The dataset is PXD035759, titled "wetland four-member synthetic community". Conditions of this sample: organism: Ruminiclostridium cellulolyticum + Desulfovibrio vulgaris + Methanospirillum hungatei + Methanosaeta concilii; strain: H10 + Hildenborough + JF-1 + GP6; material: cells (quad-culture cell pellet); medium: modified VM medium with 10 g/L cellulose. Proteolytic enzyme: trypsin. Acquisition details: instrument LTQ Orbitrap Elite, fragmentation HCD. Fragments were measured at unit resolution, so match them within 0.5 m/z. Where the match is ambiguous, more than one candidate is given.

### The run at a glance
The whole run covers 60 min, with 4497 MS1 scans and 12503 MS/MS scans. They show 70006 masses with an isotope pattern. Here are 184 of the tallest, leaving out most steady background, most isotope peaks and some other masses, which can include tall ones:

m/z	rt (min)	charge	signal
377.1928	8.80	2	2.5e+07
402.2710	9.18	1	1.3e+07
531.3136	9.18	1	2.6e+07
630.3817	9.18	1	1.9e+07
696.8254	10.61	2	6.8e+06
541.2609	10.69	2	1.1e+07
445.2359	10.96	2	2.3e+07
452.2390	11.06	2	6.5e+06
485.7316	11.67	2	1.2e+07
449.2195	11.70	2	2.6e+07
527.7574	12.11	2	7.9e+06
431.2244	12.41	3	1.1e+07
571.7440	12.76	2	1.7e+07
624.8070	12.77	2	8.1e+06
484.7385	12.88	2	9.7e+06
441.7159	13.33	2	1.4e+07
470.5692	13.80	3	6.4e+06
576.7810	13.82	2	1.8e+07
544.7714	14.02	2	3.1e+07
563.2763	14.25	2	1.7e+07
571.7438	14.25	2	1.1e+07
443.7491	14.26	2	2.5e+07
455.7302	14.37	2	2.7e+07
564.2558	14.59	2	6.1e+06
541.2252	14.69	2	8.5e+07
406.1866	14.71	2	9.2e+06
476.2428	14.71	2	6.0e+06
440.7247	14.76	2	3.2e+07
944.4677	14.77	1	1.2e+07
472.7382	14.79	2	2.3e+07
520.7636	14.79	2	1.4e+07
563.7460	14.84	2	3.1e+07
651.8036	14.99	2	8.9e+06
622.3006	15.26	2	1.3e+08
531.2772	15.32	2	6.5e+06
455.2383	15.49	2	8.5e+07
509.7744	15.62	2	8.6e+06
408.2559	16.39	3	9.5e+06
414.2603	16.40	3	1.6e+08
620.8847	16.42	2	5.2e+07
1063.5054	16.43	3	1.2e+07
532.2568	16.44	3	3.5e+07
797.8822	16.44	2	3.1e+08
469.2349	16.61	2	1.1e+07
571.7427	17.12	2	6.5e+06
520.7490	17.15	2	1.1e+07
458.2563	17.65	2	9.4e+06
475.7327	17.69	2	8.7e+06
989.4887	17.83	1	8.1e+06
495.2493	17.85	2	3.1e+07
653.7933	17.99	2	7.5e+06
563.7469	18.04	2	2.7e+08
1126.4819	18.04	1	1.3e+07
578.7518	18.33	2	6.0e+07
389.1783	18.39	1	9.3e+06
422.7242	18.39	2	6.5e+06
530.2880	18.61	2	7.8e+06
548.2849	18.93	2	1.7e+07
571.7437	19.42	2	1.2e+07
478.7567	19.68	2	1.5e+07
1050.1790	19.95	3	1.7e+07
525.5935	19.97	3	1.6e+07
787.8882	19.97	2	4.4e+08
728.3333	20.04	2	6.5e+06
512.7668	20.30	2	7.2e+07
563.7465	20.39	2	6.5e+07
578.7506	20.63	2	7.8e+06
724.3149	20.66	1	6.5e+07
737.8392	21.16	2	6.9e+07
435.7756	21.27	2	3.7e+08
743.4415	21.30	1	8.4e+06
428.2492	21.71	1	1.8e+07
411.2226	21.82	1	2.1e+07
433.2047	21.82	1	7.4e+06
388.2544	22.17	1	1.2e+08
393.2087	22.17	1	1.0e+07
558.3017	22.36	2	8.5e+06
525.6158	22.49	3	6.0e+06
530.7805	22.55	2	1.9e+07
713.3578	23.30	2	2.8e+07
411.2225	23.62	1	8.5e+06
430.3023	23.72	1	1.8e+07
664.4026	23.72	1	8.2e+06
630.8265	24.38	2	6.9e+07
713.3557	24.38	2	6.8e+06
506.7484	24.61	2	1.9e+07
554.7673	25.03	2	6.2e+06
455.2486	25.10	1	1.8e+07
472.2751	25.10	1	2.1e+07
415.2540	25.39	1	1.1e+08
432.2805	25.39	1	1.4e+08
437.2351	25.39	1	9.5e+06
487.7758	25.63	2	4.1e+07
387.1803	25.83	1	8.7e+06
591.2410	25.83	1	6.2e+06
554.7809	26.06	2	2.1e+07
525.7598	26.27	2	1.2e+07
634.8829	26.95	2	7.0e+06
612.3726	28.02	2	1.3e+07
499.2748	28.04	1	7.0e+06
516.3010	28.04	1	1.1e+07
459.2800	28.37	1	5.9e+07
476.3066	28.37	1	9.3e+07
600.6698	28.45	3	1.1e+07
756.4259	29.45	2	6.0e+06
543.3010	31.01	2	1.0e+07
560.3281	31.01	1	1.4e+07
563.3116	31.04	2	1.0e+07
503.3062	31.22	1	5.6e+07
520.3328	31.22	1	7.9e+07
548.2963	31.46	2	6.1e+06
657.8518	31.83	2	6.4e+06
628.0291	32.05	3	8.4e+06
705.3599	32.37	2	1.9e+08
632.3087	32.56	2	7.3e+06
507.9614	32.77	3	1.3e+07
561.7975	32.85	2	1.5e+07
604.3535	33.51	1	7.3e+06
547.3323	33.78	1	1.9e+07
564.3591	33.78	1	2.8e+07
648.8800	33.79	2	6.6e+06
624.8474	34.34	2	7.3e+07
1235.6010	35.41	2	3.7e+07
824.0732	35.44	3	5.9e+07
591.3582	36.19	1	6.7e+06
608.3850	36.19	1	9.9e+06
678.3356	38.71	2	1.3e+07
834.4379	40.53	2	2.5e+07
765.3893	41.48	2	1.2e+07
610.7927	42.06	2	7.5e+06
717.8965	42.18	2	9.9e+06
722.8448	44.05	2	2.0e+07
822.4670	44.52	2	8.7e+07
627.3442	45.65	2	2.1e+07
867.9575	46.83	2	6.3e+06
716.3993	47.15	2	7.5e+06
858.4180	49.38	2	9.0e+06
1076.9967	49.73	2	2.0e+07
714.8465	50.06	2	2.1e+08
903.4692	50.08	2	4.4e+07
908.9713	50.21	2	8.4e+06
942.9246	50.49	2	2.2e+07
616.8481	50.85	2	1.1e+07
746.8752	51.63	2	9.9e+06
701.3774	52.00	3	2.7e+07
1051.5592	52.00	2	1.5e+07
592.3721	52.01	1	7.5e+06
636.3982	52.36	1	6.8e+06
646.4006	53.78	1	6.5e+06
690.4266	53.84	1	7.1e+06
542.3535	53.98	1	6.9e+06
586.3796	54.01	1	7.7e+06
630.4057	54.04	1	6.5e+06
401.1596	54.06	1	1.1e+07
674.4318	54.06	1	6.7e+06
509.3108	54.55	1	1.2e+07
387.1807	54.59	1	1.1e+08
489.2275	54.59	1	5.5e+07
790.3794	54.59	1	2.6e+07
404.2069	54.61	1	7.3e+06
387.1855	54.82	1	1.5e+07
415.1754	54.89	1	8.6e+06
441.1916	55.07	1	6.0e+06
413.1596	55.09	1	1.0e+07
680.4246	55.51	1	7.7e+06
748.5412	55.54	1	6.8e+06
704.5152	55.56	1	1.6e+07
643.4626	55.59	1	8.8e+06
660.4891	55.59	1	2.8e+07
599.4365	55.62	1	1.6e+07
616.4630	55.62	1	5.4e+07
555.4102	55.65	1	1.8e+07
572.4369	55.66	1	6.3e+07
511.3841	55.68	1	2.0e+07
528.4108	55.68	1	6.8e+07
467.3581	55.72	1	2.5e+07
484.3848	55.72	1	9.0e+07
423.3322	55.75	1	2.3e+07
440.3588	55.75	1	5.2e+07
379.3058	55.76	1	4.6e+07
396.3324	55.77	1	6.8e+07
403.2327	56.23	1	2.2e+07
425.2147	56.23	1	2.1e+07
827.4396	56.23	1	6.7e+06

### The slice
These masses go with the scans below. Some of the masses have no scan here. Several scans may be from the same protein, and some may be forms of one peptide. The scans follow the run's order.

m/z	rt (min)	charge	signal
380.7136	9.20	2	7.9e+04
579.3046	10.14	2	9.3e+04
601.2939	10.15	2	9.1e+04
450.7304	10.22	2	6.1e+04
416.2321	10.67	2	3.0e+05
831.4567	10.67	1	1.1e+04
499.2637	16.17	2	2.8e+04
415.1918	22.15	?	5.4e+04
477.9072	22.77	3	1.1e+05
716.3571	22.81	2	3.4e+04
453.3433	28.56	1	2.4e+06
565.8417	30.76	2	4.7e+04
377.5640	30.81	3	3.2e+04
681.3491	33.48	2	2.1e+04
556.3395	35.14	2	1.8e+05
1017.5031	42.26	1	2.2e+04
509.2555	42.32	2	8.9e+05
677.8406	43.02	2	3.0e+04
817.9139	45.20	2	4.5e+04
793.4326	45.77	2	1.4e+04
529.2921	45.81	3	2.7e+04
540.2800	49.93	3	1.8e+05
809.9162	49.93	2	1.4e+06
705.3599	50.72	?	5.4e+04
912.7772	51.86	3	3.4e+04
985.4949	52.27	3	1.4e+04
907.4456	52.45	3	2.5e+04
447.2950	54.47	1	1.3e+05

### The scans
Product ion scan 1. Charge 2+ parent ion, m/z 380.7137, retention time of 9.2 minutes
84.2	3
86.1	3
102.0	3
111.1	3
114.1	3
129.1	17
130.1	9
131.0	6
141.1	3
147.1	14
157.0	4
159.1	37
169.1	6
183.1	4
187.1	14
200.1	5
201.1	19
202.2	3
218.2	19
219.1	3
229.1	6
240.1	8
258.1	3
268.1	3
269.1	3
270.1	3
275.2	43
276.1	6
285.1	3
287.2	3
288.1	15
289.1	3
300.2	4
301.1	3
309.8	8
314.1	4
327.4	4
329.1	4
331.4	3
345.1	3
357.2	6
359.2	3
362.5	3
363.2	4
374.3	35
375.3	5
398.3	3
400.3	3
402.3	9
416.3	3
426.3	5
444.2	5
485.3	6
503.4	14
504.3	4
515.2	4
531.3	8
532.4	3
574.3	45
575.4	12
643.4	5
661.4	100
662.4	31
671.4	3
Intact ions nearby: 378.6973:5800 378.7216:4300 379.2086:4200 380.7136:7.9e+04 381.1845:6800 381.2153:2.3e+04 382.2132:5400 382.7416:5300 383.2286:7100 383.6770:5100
Fragment annotation: 147.1 -> y1+ +K; 218.2 -> y2+ +A; 275.2 -> y3+ +G; 374.3 -> y4+ +V; 503.4 -> y5+ +E; 574.3 -> y6+ +A; 661.4 -> y7+ +S; 187.1 -> b2+ +VS; 129.1 -> y1-H2O+; 200.1 -> y2-H2O+; 201.1 -> y2-NH3+; 357.2 -> y4-NH3+; 485.3 -> y5-H2O+; 643.4 -> y7-H2O+; 169.1 -> b2-H2O+; 240.1 -> b3-H2O+; 159.1 -> a2+; 375.3 -> y4+ 13C; 504.3 -> y5+ 13C; 575.4 -> y6+ 13C; 662.4 -> y7+ 13C
Top candidate: VSAEVGAK [0.99]
From: serine-type D-Ala-D-Ala carboxypeptidase (Ccel_1370, B8I1C6)

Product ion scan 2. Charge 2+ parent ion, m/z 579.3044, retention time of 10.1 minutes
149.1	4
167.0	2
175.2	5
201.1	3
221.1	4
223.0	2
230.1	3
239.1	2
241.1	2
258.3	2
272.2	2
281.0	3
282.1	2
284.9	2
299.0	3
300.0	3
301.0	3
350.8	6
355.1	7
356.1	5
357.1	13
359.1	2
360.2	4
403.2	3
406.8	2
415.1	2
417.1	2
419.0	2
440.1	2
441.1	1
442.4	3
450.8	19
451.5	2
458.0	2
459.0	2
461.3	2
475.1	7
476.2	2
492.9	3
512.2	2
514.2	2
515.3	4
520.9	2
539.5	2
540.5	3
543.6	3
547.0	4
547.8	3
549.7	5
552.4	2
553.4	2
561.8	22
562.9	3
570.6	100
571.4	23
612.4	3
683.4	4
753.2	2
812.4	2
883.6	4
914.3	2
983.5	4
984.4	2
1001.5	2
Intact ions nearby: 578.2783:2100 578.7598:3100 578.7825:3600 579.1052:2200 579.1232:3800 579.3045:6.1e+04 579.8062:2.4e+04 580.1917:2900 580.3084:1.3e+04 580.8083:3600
Fragment annotation: no ion series assigned
Top candidate: not identified

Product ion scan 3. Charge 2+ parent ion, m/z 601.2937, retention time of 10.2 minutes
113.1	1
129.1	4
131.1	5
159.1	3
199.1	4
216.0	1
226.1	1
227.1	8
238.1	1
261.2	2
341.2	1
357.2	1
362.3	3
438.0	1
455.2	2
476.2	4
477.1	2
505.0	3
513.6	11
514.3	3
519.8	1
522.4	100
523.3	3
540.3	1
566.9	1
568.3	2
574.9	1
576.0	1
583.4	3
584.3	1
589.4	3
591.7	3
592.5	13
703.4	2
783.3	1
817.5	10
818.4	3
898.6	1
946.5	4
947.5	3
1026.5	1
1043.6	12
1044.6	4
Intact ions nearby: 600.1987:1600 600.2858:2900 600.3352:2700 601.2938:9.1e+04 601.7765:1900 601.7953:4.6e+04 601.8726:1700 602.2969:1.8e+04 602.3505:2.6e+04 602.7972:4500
Fragment annotation: 261.2 -> y2+ +NK; 362.3 -> y3+ +T; 476.2 -> y4+ +N; 589.4 -> y5+ +I; 817.5 -> y7+ +NN; 946.5 -> y8+ +E; 1043.6 -> y9+ +P; 522.4 -> y9++; 159.1 -> b2+ +GT; 129.1 -> y1-H2O+; 513.6 -> y9-H2O++; 131.1 -> a2+; 592.5 -> p-H2O++; 477.1 -> y4+ 13C; 818.4 -> y7+ 13C; 947.5 -> y8+ 13C; 1044.6 -> y9+ 13C
Top candidate: GTPENNINTNK [0.99]
From: Transcriptional regulator, XRE family (Ccel_2793, B8I7M0)

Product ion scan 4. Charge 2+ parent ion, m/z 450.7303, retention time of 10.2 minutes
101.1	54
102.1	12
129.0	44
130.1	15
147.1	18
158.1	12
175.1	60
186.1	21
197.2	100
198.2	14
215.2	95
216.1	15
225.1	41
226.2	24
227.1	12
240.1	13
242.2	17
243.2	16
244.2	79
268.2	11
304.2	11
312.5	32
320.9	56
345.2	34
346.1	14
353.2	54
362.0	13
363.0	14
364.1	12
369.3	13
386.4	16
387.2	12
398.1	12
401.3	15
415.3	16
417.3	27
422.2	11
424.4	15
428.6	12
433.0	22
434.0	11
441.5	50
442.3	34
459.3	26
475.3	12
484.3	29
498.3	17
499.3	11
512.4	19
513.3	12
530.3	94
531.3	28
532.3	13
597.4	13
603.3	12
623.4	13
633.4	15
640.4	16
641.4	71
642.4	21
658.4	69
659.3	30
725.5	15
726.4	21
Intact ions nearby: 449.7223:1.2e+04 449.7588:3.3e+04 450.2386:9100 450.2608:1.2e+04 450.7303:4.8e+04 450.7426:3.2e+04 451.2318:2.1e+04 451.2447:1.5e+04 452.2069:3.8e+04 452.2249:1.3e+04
Fragment annotation: no ion series assigned
Top candidate: unidentified

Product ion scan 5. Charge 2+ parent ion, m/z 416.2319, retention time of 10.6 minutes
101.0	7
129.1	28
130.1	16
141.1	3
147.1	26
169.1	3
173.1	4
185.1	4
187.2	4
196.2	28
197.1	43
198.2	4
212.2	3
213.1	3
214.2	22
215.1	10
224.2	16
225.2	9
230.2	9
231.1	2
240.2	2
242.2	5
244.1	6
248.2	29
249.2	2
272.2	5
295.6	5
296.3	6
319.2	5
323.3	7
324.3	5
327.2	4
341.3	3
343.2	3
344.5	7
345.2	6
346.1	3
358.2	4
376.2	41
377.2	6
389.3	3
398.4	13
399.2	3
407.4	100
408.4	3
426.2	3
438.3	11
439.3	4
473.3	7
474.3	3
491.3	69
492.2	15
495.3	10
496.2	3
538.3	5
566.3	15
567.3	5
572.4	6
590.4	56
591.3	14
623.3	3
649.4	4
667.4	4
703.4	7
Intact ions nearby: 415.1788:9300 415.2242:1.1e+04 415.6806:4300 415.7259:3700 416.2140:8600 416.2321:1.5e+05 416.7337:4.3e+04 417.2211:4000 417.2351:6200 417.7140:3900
Fragment annotation: 147.1 -> y1+ +K; 248.2 -> y2+ +T; 319.2 -> y3+ +A; 376.2 -> y4+ +G; 491.3 -> y5+ +D; 590.4 -> y6+ +V; 703.4 -> y7+ +L; 242.2 -> b2+ +QL; 341.3 -> b3+ +V; 129.1 -> y1-H2O+; 230.2 -> y2-H2O+; 358.2 -> y4-H2O+; 473.3 -> y5-H2O+; 572.4 -> y6-H2O+; 224.2 -> b2-H2O+; 323.3 -> b3-H2O+; 438.3 -> b4-H2O+; 495.3 -> b5-H2O+; 566.3 -> b6-H2O+; 667.4 -> b7-H2O+; 101.0 -> a1+; 214.2 -> a2+; 407.4 -> p-H2O++; 377.2 -> y4+ 13C; 492.2 -> y5+ 13C; 591.3 -> y6+ 13C
Top candidate: QLVDGATK [0.99]
From: DNA-directed RNA polymerase subunit omega (rpoZ, B8I2Z7)

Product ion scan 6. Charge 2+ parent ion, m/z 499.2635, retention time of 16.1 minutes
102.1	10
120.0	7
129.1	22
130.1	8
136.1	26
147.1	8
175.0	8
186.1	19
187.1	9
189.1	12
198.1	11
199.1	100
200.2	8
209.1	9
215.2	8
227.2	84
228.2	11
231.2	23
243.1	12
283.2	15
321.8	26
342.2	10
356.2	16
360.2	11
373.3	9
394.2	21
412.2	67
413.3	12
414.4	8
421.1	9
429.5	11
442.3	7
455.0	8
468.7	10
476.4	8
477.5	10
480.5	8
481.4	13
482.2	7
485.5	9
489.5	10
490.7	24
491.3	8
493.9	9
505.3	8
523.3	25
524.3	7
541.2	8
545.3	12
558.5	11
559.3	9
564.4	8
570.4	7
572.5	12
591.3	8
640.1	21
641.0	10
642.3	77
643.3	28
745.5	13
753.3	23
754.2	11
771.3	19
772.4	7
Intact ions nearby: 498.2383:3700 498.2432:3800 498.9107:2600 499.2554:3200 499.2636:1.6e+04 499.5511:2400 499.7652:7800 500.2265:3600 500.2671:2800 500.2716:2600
Fragment annotation: 231.2 -> y2+ +PD; 360.2 -> y3+ +E; 545.3 -> y5+ +GK; 642.3 -> y6+ +P; 321.8 -> y6++; 771.3 -> y7+ +E; 227.2 -> b2+ +LL; 356.2 -> b3+ +E; 209.1 -> b2-H2O+; 199.1 -> a2+; 643.3 -> y6+ 13C; 772.4 -> y7+ 13C
Top candidate: LLEPGKEPD [0.99]
From: L-fucose isomerase-like protein (Ccel_3469, B8I294)

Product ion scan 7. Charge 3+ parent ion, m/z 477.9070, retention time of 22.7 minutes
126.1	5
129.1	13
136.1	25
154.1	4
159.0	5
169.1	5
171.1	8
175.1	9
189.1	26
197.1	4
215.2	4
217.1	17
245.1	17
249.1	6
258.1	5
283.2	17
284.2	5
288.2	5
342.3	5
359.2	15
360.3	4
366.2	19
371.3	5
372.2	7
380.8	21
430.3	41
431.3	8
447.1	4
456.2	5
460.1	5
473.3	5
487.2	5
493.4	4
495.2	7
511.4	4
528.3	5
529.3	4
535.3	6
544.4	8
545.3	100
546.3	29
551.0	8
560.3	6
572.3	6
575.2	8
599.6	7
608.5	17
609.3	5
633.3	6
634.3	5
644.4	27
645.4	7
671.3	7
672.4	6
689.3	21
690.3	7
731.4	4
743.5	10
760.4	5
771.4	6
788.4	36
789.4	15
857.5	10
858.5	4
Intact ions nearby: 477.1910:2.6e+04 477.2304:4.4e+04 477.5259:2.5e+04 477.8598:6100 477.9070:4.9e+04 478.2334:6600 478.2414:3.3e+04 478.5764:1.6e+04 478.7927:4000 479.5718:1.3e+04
Fragment annotation: 175.1 -> y1+ +R; 288.2 -> y2+ +L; 359.2 -> y3+ +A; 430.3 -> y4+ +A; 545.3 -> y5+ +D; 644.4 -> y6+ +V; 743.5 -> y7+ +V; 857.5 -> y8+ +N; 551.0 -> y10++ +DK; 608.5 -> y11++ +D; 217.1 -> b2+ +SE; 447.1 -> b4+ +DD; 575.2 -> b5+ +K; 689.3 -> b6+ +N; 788.4 -> b7+ +V; 342.3 -> y3-NH3+; 671.3 -> b6-H2O+; 771.4 -> b7-NH3+; 189.1 -> a2+; 360.3 -> y3+ 13C; 431.3 -> y4+ 13C; 546.3 -> y5+ 13C; 645.4 -> y6+ 13C; 690.3 -> b6+ 13C; 789.4 -> b7+ 13C; 858.5 -> y8+ 13C
Top candidate: SEDDKNVVDAALR [0.99]
From: Aldo/keto reductase (Ccel_2306, B8I4Y9)

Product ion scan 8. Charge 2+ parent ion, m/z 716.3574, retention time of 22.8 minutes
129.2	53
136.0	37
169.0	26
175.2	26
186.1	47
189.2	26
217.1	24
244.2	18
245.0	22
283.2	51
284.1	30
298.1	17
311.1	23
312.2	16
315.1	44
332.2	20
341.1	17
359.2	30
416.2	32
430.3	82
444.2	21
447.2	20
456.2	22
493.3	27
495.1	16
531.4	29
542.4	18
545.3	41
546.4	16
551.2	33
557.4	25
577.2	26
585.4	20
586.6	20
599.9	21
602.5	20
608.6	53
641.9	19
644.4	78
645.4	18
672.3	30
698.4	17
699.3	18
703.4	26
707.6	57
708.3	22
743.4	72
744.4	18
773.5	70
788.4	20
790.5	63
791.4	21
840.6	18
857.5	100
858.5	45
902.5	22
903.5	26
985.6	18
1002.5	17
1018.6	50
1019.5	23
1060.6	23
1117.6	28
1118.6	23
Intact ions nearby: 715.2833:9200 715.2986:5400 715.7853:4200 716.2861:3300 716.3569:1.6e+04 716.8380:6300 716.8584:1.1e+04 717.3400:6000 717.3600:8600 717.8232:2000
The same neutral mass as scan 7, at another charge and at about the same time. The peaks in common include scan 7's y1+, y3+, y4+, y5+, y6+, y7+, y8+ and y11++.
Fragment annotation: 175.2 -> y1+ +R; 359.2 -> y3+ +AL; 430.3 -> y4+ +A; 545.3 -> y5+ +D; 644.4 -> y6+ +V; 743.4 -> y7+ +V; 857.5 -> y8+ +N; 985.6 -> y9+ +K; 608.6 -> y11++ +DD; 217.1 -> b2+ +SE; 332.2 -> b3+ +D; 447.2 -> b4+ +D; 788.4 -> b7+ +KNV; 444.2 -> b8++ +V; 1002.5 -> b9+ +D; 189.2 -> a2+; 707.6 -> p-H2O++; 546.4 -> y5+ 13C; 645.4 -> y6+ 13C; 744.4 -> y7+ 13C; 858.5 -> y8+ 13C
Top candidate: SEDDKNVVDAALR [0.99]
From: Aldo/keto reductase (Ccel_2306, B8I4Y9)

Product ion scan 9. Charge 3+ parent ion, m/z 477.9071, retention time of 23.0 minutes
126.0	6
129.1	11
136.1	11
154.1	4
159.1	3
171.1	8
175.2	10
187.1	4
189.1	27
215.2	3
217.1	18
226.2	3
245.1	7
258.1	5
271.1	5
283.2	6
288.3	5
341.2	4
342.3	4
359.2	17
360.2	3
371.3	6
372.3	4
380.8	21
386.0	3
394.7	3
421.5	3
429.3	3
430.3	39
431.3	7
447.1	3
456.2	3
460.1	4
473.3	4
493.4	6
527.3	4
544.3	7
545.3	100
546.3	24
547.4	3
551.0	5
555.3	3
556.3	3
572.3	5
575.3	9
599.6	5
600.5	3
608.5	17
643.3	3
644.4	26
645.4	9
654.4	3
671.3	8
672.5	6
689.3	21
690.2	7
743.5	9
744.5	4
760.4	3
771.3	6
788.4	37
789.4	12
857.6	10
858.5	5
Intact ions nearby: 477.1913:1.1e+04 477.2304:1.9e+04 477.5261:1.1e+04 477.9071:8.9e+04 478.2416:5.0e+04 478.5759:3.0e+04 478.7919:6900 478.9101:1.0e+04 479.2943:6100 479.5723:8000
Same precursor as scan 7 and at about the same time. The peaks in common include that scan's y3+, y4+, y5+, y6+, y7+, y8+, y10++ and y11++.
Fragment annotation: 175.2 -> y1+ +R; 288.3 -> y2+ +L; 359.2 -> y3+ +A; 430.3 -> y4+ +A; 545.3 -> y5+ +D; 644.4 -> y6+ +V; 743.5 -> y7+ +V; 857.6 -> y8+ +N; 551.0 -> y10++ +DK; 608.5 -> y11++ +D; 217.1 -> b2+ +SE; 447.1 -> b4+ +DD; 575.3 -> b5+ +K; 689.3 -> b6+ +N; 788.4 -> b7+ +V; 394.7 -> b7++; 527.3 -> y5-H2O+; 671.3 -> b6-H2O+; 189.1 -> a2+; 360.2 -> y3+ 13C; 431.3 -> y4+ 13C; 546.3 -> y5+ 13C; 645.4 -> y6+ 13C; 690.2 -> b6+ 13C; 744.5 -> y7+ 13C; 789.4 -> b7+ 13C; 858.5 -> y8+ 13C
Top candidate: SEDDKNVVDAALR [0.99]
From: Aldo/keto reductase (Ccel_2306, B8I4Y9)

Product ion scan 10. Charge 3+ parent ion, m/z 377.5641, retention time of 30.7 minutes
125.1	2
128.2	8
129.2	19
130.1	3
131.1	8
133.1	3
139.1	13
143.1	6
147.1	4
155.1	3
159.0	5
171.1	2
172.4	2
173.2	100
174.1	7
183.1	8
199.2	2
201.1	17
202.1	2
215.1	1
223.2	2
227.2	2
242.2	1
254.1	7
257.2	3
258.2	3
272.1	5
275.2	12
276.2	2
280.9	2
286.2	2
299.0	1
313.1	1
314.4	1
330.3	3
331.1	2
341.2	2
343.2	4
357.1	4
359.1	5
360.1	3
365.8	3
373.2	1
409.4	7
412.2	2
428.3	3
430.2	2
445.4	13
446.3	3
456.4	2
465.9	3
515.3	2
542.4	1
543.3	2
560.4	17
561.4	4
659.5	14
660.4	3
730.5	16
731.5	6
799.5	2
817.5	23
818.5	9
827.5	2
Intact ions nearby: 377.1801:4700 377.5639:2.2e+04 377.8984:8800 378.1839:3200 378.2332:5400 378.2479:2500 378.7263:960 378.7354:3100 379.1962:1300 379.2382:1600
Fragment annotation: 147.1 -> y1+ +K; 275.2 -> y2+ +K; 445.4 -> y4+ +GI; 223.2 -> y4++; 560.4 -> y5+ +D; 659.5 -> y6+ +V; 330.3 -> y6++; 730.5 -> y7+ +A; 365.8 -> y7++; 817.5 -> y8+ +S; 409.4 -> y8++; 465.9 -> y9++ +L; 201.1 -> b2+ +SI; 129.2 -> y1-H2O+; 257.2 -> y2-H2O+; 428.3 -> y4-NH3+; 799.5 -> y8-H2O+; 183.1 -> b2-H2O+; 173.2 -> a2+; 446.3 -> y4+ 13C; 561.4 -> y5+ 13C; 660.4 -> y6+ 13C; 731.5 -> y7+ 13C; 818.5 -> y8+ 13C
Top candidate: SILSAVDGIKK [0.99]
From: Nucleotide sugar dehydrogenase (Ccel_2929, B8I8C3)

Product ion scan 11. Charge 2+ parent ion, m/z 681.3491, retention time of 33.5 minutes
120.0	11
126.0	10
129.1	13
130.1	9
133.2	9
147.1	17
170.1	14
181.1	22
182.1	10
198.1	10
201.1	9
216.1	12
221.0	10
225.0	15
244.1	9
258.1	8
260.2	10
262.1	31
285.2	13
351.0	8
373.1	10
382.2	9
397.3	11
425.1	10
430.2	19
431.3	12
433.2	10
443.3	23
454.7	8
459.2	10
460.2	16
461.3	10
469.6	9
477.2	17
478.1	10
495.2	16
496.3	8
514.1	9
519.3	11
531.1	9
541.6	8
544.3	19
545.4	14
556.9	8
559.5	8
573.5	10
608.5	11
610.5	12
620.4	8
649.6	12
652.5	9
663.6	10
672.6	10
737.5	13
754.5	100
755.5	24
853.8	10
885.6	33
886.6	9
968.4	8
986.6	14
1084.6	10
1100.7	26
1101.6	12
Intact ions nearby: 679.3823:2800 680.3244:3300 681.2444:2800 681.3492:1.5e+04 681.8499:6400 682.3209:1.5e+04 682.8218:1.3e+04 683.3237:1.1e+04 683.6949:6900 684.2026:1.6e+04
Fragment annotation: 147.1 -> y1+ +K; 260.2 -> y2+ +I; 430.2 -> y4+ +GL; 544.3 -> y5+ +N; 754.5 -> y7+ +PI; 885.6 -> y8+ +M; 443.3 -> y8++; 986.6 -> y9+ +T; 1100.7 -> y10+ +N; 262.1 -> b2+ +NM(ox); 477.2 -> b4+ +NT; 129.1 -> y1-H2O+; 968.4 -> y9-H2O+; 244.1 -> b2-H2O+; 459.2 -> b4-H2O+; 460.2 -> b4-NH3+; 672.6 -> p-H2O++; 755.5 -> y7+ 13C; 886.6 -> y8+ 13C; 1101.6 -> y10+ 13C
Top candidate: NM(ox)NTMPINGLIK [0.99]
From: Uncharacterized protein (Ccel_0169, B8I4K3)

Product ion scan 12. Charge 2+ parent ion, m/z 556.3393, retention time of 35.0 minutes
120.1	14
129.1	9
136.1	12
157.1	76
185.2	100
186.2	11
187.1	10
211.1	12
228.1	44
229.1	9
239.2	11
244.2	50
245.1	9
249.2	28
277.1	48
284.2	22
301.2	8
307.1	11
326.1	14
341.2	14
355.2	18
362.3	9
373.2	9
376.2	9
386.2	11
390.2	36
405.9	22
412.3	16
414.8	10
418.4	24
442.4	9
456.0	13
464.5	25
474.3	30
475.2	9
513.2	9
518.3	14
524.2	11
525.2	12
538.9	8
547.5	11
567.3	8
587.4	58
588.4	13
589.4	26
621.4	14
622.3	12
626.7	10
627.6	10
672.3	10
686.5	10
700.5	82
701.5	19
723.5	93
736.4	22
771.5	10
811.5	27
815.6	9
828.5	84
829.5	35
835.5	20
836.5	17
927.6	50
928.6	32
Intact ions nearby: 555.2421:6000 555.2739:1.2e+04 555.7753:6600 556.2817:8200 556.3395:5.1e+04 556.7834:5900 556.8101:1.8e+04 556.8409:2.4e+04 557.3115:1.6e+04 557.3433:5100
Fragment annotation: 244.2 -> y2+ +PK; 373.2 -> y3+ +E; 474.3 -> y4+ +T; 587.4 -> y5+ +L; 700.5 -> y6+ +I; 828.5 -> y7+ +Q; 414.8 -> y7++; 927.6 -> y8+ +V; 464.5 -> y8++; 185.2 -> b2+ +AL; 284.2 -> b3+ +V; 412.3 -> b4+ +Q; 129.1 -> y1-H2O+; 157.1 -> a2+; 547.5 -> p-H2O++; 475.2 -> y4+ 13C; 588.4 -> y5+ 13C; 701.5 -> y6+ 13C; 829.5 -> y7+ 13C; 928.6 -> y8+ 13C
Top candidate: ALVQILTEPK [0.99]
From: ATP-dependent Clp protease ATP-binding subunit ClpX (clpX, B8I8F6)

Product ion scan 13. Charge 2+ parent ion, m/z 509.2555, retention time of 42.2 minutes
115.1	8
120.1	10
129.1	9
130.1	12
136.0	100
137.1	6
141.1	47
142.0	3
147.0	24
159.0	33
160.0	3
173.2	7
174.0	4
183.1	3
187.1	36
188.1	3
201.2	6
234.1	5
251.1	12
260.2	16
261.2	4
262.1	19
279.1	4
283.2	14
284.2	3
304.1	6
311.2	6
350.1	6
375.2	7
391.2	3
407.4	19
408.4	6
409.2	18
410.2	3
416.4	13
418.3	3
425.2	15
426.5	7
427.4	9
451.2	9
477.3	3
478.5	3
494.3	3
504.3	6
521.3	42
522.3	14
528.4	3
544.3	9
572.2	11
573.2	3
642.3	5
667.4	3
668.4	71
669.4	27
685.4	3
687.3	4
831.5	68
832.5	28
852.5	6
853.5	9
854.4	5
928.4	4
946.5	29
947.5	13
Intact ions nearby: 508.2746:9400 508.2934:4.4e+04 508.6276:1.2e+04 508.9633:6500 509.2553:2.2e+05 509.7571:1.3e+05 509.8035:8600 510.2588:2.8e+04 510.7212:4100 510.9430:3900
Fragment annotation: 147.0 -> y1+ +K; 260.2 -> y2+ +I; 407.4 -> y3+ +F; 521.3 -> y4+ +N; 668.4 -> y5+ +F; 831.5 -> y6+ +Y; 416.4 -> y6++; 946.5 -> y7+ +D; 187.1 -> b2+ +AD; 350.1 -> b3+ +Y; 129.1 -> y1-H2O+; 130.1 -> y1-NH3+; 504.3 -> y4-NH3+; 928.4 -> y7-H2O+; 853.5 -> b7-H2O+; 159.0 -> a2+; 120.1 -> imm. F; 136.0 -> imm. Y; 408.4 -> y3+ 13C; 522.3 -> y4+ 13C; 669.4 -> y5+ 13C; 832.5 -> y6+ 13C; 947.5 -> y7+ 13C
Top candidate: ADYFNFIK [0.99]
From: Aldo/keto reductase (Ccel_2306, B8I4Y9)

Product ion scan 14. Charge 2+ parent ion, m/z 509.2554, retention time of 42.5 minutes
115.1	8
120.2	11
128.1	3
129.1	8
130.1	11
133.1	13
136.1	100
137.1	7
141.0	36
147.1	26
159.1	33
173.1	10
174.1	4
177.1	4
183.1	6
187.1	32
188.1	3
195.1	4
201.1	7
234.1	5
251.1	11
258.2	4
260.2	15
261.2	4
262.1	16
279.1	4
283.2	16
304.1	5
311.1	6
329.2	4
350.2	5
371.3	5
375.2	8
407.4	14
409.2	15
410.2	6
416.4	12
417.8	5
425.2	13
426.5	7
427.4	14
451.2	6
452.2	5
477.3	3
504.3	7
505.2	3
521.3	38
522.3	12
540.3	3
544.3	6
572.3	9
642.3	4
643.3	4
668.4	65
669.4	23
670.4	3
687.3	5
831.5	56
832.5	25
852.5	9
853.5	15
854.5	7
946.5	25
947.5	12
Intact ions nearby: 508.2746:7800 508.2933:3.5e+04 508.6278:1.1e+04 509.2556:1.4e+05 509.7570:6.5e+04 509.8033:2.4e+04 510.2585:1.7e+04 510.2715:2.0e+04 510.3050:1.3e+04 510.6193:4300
Same precursor as scan 13 and at about the same time. Recurring here: that scan's y1+, y2+, y3+, y4+, y5+, y6+, y6++ and y7+.
Fragment annotation: 147.1 -> y1+ +K; 260.2 -> y2+ +I; 407.4 -> y3+ +F; 521.3 -> y4+ +N; 668.4 -> y5+ +F; 831.5 -> y6+ +Y; 416.4 -> y6++; 946.5 -> y7+ +D; 187.1 -> b2+ +AD; 350.2 -> b3+ +Y; 129.1 -> y1-H2O+; 130.1 -> y1-NH3+; 504.3 -> y4-NH3+; 159.1 -> a2+; 120.2 -> imm. F; 136.1 -> imm. Y; 505.2 -> y4-NH3+ 13C; 522.3 -> y4+ 13C; 669.4 -> y5+ 13C; 832.5 -> y6+ 13C; 947.5 -> y7+ 13C
Top candidate: ADYFNFIK [0.99]
From: Aldo/keto reductase (Ccel_2306, B8I4Y9)

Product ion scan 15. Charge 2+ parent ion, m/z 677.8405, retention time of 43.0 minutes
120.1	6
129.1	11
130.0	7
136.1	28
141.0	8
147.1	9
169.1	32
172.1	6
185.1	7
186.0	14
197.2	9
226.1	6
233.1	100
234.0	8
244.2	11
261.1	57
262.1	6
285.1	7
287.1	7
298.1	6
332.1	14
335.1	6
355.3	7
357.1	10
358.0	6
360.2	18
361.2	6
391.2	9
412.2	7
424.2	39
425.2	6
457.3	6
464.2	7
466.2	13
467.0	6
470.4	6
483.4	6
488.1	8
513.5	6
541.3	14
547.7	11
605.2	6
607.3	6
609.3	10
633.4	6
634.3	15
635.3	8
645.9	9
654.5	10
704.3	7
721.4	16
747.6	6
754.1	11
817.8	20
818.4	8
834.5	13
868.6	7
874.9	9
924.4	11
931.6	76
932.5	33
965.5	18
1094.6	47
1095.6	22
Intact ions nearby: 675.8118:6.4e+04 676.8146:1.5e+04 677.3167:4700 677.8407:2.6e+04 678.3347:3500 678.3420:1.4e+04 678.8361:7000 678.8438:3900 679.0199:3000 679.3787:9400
Fragment annotation: 147.1 -> y1+ +K; 391.2 -> y3+ +LM; 634.3 -> y5+ +NE; 834.5 -> y7+ +SI; 931.6 -> y8+ +P; 1094.6 -> y9+ +Y; 261.1 -> b2+ +M(ox)I; 424.2 -> b3+ +Y; 721.4 -> b6+ +PSI; 129.1 -> y1-H2O+; 457.3 -> y8-H2O++; 244.2 -> b2-NH3+; 704.3 -> b6-NH3+; 818.4 -> b7-NH3+; 120.1 -> a1+; 233.1 -> a2+; 136.1 -> imm. Y; 425.2 -> b3+ 13C; 635.3 -> y5+ 13C; 932.5 -> y8+ 13C; 1095.6 -> y9+ 13C
Top candidate: M(ox)IYPSINELMK [0.99]
From: DNA-directed RNA polymerase subunit omega (rpoZ, B8I2Z7)

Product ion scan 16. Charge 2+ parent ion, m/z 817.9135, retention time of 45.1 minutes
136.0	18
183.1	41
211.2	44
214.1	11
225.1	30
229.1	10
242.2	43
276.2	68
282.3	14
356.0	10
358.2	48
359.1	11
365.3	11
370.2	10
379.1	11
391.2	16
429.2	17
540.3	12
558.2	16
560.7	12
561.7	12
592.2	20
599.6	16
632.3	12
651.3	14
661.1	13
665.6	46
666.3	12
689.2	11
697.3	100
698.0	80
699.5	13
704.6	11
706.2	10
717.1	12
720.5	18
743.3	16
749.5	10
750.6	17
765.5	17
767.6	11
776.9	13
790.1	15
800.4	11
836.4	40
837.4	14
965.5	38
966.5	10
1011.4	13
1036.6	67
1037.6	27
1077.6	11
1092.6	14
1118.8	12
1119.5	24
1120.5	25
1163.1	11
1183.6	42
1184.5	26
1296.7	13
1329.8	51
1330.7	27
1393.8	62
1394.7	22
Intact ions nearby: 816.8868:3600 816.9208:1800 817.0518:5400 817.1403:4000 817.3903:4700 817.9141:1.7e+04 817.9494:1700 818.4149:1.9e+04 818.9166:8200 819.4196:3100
Fragment annotation: 276.2 -> y2+ +TR; 391.2 -> y3+ +D; 651.3 -> y5+ +IF; 765.5 -> y6+ +N; 836.4 -> y7+ +A; 965.5 -> y8+ +E; 1036.6 -> y9+ +A; 1183.6 -> y10+ +M(ox); 1296.7 -> y11+ +L; 1393.8 -> y12+ +P; 697.3 -> y12++; 242.2 -> b2+ +LQ; 225.1 -> b2-NH3+; 837.4 -> y7+ 13C; 1037.6 -> y9+ 13C; 1184.5 -> y10+ 13C; 1394.7 -> y12+ 13C
Top candidate: LQPLM(ox)AEANIFDTR [0.99]
From: Nucleotide sugar dehydrogenase (Ccel_2929, B8I8C3)

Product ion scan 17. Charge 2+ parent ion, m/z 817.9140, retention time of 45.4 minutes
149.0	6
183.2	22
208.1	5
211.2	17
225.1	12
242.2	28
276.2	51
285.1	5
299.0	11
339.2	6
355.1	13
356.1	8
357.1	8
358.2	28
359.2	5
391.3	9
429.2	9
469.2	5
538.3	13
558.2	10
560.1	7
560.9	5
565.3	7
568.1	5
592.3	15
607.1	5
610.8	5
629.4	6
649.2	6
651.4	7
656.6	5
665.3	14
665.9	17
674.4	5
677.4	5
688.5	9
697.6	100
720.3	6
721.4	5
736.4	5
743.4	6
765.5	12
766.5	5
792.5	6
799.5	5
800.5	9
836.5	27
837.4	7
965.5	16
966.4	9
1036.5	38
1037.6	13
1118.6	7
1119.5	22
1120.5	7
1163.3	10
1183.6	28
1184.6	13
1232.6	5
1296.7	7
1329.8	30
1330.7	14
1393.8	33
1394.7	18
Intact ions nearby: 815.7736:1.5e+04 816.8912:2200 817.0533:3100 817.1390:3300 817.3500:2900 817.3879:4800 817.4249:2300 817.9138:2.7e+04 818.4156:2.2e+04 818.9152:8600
Same precursor as scan 16 and at about the same time. Recurring here: that scan's y6+, y7+, y8+, y9+, y10+, y11+, y12+ and y12++.
Fragment annotation: 276.2 -> y2+ +TR; 391.3 -> y3+ +D; 538.3 -> y4+ +F; 651.4 -> y5+ +I; 765.5 -> y6+ +N; 836.5 -> y7+ +A; 965.5 -> y8+ +E; 1036.5 -> y9+ +A; 1183.6 -> y10+ +M(ox); 592.3 -> y10++; 1296.7 -> y11+ +L; 1393.8 -> y12+ +P; 697.6 -> y12++; 242.2 -> b2+ +LQ; 339.2 -> b3+ +P; 799.5 -> b7+; 688.5 -> y12-H2O++; 225.1 -> b2-NH3+; 766.5 -> y6+ 13C; 837.4 -> y7+ 13C; 966.4 -> y8+ 13C; 1037.6 -> y9+ 13C; 1184.6 -> y10+ 13C; 1394.7 -> y12+ 13C
Top candidate: LQPLM(ox)AEANIFDTR [0.99]
From: Nucleotide sugar dehydrogenase (Ccel_2929, B8I8C3)

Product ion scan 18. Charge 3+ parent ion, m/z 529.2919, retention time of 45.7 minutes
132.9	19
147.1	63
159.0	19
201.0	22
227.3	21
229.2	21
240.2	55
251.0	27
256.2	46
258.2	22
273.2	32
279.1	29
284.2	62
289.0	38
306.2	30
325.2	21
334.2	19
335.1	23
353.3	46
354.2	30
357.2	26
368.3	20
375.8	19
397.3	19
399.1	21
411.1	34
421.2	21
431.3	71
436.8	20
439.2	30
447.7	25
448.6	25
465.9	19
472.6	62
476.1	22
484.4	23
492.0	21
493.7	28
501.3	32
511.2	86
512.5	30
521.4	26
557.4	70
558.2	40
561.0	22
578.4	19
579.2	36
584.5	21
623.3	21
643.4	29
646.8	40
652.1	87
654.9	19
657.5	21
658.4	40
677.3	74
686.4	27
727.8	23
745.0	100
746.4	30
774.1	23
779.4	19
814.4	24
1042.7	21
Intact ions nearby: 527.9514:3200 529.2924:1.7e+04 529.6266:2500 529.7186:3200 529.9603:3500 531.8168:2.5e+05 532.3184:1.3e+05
Fragment annotation: 147.1 -> y1+ +K; 557.4 -> y5+; 686.4 -> y6+ +E; 814.4 -> y7+ +K; 472.6 -> y8++ +E; 1042.7 -> y9+ +V; 578.4 -> y10++ +I; 652.1 -> y11++ +F; 745.0 -> y12++ +W; 284.2 -> b2+ +PW; 431.3 -> b3+ +F; 643.4 -> b5+ +IV; 256.2 -> a2+; 159.0 -> imm. W
Top candidate: PWFIVEKEPELAK [0.99]
From: Nucleotide sugar dehydrogenase (Ccel_2929, B8I8C3)

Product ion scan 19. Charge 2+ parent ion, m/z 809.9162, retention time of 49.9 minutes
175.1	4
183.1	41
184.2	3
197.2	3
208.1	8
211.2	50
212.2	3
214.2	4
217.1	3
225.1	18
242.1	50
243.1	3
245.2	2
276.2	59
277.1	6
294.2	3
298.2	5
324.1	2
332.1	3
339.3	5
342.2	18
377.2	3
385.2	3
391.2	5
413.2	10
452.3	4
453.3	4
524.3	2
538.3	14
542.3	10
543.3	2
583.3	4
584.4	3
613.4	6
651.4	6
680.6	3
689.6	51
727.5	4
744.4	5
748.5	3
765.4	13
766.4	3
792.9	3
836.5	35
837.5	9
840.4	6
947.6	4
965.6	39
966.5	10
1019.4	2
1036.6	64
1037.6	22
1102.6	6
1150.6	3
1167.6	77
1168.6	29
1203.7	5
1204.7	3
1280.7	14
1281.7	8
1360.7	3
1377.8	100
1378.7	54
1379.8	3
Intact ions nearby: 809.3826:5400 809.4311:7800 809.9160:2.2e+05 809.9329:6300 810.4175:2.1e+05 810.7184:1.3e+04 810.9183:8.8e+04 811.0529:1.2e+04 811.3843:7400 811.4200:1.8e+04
Relative to scan 16, the neutral mass is about 15.99 Da lighter. Recurring here: scan 16's b2+, y2+, y3+, y5+, y6+, y7+, y8+ and y9+. Shifted by that mass, divided by the ion's charge: that scan's y10+ to 1167.6, y11+ to 1280.7, y12+ to 1377.8, y12++ to 689.6.
Fragment annotation: 175.1 -> y1+ +R; 276.2 -> y2+ +T; 391.2 -> y3+ +D; 538.3 -> y4+ +F; 651.4 -> y5+ +I; 765.4 -> y6+ +N; 836.5 -> y7+ +A; 965.6 -> y8+ +E; 1036.6 -> y9+ +A; 1167.6 -> y10+ +M; 1280.7 -> y11+ +L; 1377.8 -> y12+ +P; 689.6 -> y12++; 242.1 -> b2+ +LQ; 339.3 -> b3+ +P; 452.3 -> b4+ +L; 583.3 -> b5+ +M; 748.5 -> y6-NH3+; 947.6 -> y8-H2O+; 1150.6 -> y10-NH3+; 1360.7 -> y12-NH3+; 225.1 -> b2-NH3+; 214.2 -> a2+; 966.5 -> y8+ 13C; 1037.6 -> y9+ 13C; 1168.6 -> y10+ 13C; 1281.7 -> y11+ 13C; 1378.7 -> y12+ 13C
Top candidate: LQPLMAEANIFDTR [0.99]
From: Nucleotide sugar dehydrogenase (Ccel_2929, B8I8C3)

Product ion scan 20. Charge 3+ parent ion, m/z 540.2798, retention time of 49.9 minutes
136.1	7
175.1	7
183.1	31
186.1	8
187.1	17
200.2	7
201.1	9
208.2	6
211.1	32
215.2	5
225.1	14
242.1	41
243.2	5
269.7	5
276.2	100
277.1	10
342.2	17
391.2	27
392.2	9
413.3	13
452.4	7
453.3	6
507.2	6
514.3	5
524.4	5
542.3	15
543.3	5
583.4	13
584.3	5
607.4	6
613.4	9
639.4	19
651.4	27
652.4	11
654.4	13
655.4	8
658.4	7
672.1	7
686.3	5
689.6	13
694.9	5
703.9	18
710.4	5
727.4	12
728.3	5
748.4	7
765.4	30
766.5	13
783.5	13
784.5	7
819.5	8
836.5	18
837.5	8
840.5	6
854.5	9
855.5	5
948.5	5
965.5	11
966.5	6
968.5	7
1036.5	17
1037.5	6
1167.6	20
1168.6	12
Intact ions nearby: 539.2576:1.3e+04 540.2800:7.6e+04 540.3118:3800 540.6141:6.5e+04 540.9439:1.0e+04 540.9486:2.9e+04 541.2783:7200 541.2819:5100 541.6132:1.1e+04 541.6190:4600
Same neutral mass as scan 19, at another charge and at about the same time. Shared peaks include that scan's y3+, y5+, y6+, y7+, y8+, y9+, y10+ and y12++.
Fragment annotation: 175.1 -> y1+ +R; 276.2 -> y2+ +T; 391.2 -> y3+ +D; 269.7 -> y4++ +F; 651.4 -> y5+ +I; 765.4 -> y6+ +N; 836.5 -> y7+ +A; 965.5 -> y8+ +E; 1036.5 -> y9+ +A; 1167.6 -> y10+ +M; 689.6 -> y12++ +PL; 242.1 -> b2+ +LQ; 452.4 -> b4+ +PL; 583.4 -> b5+ +M; 654.4 -> b6+ +A; 783.5 -> b7+ +E; 854.5 -> b8+ +A; 968.5 -> b9+ +N; 748.4 -> y6-NH3+; 819.5 -> y7-NH3+; 948.5 -> y8-NH3+; 225.1 -> b2-NH3+; 652.4 -> y5+ 13C; 766.5 -> y6+ 13C; 784.5 -> b7+ 13C; 855.5 -> b8+ 13C; 966.5 -> y8+ 13C; 1037.5 -> y9+ 13C; 1168.6 -> y10+ 13C
Top candidate: LQPLMAEANIFDTR [0.99]
From: Nucleotide sugar dehydrogenase (Ccel_2929, B8I8C3)

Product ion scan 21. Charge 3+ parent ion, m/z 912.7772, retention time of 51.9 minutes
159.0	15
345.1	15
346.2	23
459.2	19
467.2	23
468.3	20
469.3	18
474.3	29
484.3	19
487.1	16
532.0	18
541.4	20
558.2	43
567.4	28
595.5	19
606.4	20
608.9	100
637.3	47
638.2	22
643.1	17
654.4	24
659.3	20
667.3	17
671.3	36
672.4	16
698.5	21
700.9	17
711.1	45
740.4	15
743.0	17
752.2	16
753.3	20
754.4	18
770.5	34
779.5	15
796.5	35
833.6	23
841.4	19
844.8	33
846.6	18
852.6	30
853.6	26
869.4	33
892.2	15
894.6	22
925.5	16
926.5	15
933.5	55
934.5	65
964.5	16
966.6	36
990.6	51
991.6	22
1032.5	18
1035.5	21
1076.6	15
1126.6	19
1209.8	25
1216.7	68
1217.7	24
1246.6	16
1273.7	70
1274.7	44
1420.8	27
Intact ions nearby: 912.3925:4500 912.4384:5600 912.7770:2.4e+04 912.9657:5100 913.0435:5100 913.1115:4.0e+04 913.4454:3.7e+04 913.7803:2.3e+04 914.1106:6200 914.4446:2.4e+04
Fragment annotation: 346.2 -> y3+ +AQK; 606.4 -> y5+ +M(ox)L; 933.5 -> y8+ +PET; 990.6 -> y9+ +G; 1216.7 -> y11+ +PE; 608.9 -> y11++; 1273.7 -> y12+ +G; 637.3 -> y12++; 1420.8 -> y13+ +F; 711.1 -> y13++; 796.5 -> y15++ +GN; 934.5 -> y17++ +YL; 558.2 -> b6+; 671.3 -> b7+ +L; 770.5 -> b8+ +V; 869.4 -> b9+ +V; 1032.5 -> b10+ +Y; 925.5 -> y17-H2O++; 753.3 -> b8-NH3+; 459.2 -> a5+ or y4+; 672.4 -> b7+ 13C; 991.6 -> y9+ 13C; 1217.7 -> y11+ 13C; 1274.7 -> y12+ 13C
Top candidate: DADANALVVYLGNFGPEGPETM(ox)LAQK [0.99]
From: L-fucose isomerase-like protein (Ccel_3469, B8I294)

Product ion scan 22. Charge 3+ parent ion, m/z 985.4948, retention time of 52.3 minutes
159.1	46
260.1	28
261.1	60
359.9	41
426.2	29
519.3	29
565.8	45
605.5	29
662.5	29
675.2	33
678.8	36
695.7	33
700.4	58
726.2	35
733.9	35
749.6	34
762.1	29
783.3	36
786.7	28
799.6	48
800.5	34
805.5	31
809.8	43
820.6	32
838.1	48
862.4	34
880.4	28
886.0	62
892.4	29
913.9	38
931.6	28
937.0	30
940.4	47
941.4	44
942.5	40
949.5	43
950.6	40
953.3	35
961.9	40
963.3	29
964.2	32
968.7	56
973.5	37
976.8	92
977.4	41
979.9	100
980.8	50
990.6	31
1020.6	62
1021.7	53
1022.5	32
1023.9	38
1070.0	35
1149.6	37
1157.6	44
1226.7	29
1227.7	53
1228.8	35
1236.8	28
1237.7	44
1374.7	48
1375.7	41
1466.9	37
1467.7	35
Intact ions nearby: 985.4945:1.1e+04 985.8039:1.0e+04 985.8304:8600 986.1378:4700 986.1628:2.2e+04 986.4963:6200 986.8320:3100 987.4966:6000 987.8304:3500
Fragment annotation: no ion series assigned
Top candidate: unknown

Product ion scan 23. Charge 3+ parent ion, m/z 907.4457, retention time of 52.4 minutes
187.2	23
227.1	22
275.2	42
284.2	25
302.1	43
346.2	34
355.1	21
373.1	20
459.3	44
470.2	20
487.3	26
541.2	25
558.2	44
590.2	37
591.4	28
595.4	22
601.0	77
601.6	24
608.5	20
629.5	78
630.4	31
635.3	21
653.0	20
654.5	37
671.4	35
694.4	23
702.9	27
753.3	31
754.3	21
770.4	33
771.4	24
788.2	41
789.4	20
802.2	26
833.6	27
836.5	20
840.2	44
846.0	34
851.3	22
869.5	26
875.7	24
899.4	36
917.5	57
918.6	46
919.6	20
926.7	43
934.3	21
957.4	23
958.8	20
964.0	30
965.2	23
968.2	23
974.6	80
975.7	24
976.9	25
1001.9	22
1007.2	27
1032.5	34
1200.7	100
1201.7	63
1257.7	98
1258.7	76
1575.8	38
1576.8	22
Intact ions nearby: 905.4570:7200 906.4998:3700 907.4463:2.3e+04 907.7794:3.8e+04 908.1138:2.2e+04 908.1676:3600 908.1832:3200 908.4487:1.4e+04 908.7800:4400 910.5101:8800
Compared with scan 21, the neutral mass is about 15.99 Da lighter. The peaks in common include that scan's b6+, b7+, b8+, b9+, b10+ and y3+. Moved by the same mass, divided by the ion's charge: scan 21's y8+ to 917.5, y9+ to 974.6, y11+ to 1200.7, y11++ to 601.0, y12+ to 1257.7.
Fragment annotation: 275.2 -> y2+ +QK; 346.2 -> y3+ +A; 459.3 -> y4+ +L; 917.5 -> y8+; 974.6 -> y9+ +G; 1200.7 -> y11+ +PE; 601.0 -> y11++; 1257.7 -> y12+ +G; 629.5 -> y12++; 702.9 -> y13++ +F; 1575.8 -> y15+ +GN; 788.2 -> y15++; 926.7 -> y17++ +YL; 187.2 -> b2+ +DA; 302.1 -> b3+ +D; 373.1 -> b4+ +A; 487.3 -> b5+ +N; 558.2 -> b6+ +A; 671.4 -> b7+ +L; 770.4 -> b8+ +V; 869.5 -> b9+ +V; 1032.5 -> b10+ +Y; 957.4 -> y9-NH3+; 284.2 -> b3-H2O+; 355.1 -> b4-H2O+; 470.2 -> b5-NH3+; 541.2 -> b6-NH3+; 753.3 -> b8-NH3+; 975.7 -> y9+ 13C; 1201.7 -> y11+ 13C; 1258.7 -> y12+ 13C; 1576.8 -> y15+ 13C
Top candidate: DADANALVVYLGNFGPEGPETMLAQK [0.99]
From: L-fucose isomerase-like protein (Ccel_3469, B8I294)

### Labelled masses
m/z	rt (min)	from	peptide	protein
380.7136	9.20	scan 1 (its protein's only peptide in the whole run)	VSAEVGAK	serine-type D-Ala-D-Ala carboxypeptidase (B8I1C6) (rests on one peptide)
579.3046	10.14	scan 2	unknown	-
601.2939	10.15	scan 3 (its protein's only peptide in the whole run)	GTPENNINTNK	Transcriptional regulator, XRE family (B8I7M0) (rests on one peptide)
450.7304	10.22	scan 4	unknown	-
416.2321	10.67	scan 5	QLVDGATK	rpoZ
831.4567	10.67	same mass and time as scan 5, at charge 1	QLVDGATK	rpoZ
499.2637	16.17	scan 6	LLEPGKEPD	L-fucose isomerase-like protein (B8I294)
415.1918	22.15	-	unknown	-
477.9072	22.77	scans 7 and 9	SEDDKNVVDAALR	Aldo/keto reductase (B8I4Y9)
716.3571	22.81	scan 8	SEDDKNVVDAALR	Aldo/keto reductase (B8I4Y9)
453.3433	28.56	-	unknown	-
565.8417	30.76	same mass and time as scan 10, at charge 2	SILSAVDGIKK	Nucleotide sugar dehydrogenase (B8I8C3)
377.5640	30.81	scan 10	SILSAVDGIKK	Nucleotide sugar dehydrogenase (B8I8C3)
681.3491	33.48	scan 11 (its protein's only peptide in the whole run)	NM(ox)NTMPINGLIK	Uncharacterized protein (B8I4K3) (rests on one peptide)
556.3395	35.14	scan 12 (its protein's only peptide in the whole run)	ALVQILTEPK	clpX (rests on one peptide)
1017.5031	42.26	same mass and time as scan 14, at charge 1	ADYFNFIK	Aldo/keto reductase (B8I4Y9)
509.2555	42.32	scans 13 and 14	ADYFNFIK	Aldo/keto reductase (B8I4Y9)
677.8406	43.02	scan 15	M(ox)IYPSINELMK	rpoZ
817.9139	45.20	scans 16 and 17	LQPLM(ox)AEANIFDTR	Nucleotide sugar dehydrogenase (B8I8C3)
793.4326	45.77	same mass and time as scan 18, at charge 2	PWFIVEKEPELAK	Nucleotide sugar dehydrogenase (B8I8C3)
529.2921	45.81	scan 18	PWFIVEKEPELAK	Nucleotide sugar dehydrogenase (B8I8C3)
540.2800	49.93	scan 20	LQPLMAEANIFDTR	Nucleotide sugar dehydrogenase (B8I8C3)
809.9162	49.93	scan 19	LQPLMAEANIFDTR	Nucleotide sugar dehydrogenase (B8I8C3)
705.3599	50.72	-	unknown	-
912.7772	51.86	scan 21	DADANALVVYLGNFGPEGPETM(ox)LAQK	L-fucose isomerase-like protein (B8I294)
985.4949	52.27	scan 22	unknown	-
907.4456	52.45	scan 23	DADANALVVYLGNFGPEGPETMLAQK	L-fucose isomerase-like protein (B8I294)
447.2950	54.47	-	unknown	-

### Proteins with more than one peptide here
- Scans 5 and 15: 2 peptides of DNA-directed RNA polymerase subunit omega (rpoZ, B8I2Z7). These scans cover residues 1-11 and 29-36 of its 68 residues.
- Scans 6, 21 and 23: 2 peptides of L-fucose isomerase-like protein (Ccel_3469, B8I294). These scans cover residues 64-89 and 372-380 of its 493 residues.
- Scans 7, 8, 9, 13 and 14: 2 peptides of Aldo/keto reductase (Ccel_2306, B8I4Y9). These scans cover residues 209-229 of its 365 residues.
- Scans 10, 16, 17, 18, 19 and 20: 3 peptides of Nucleotide sugar dehydrogenase (Ccel_2929, B8I8C3). These scans cover residues 268-280, 302-312 and 391-404 of its 424 residues.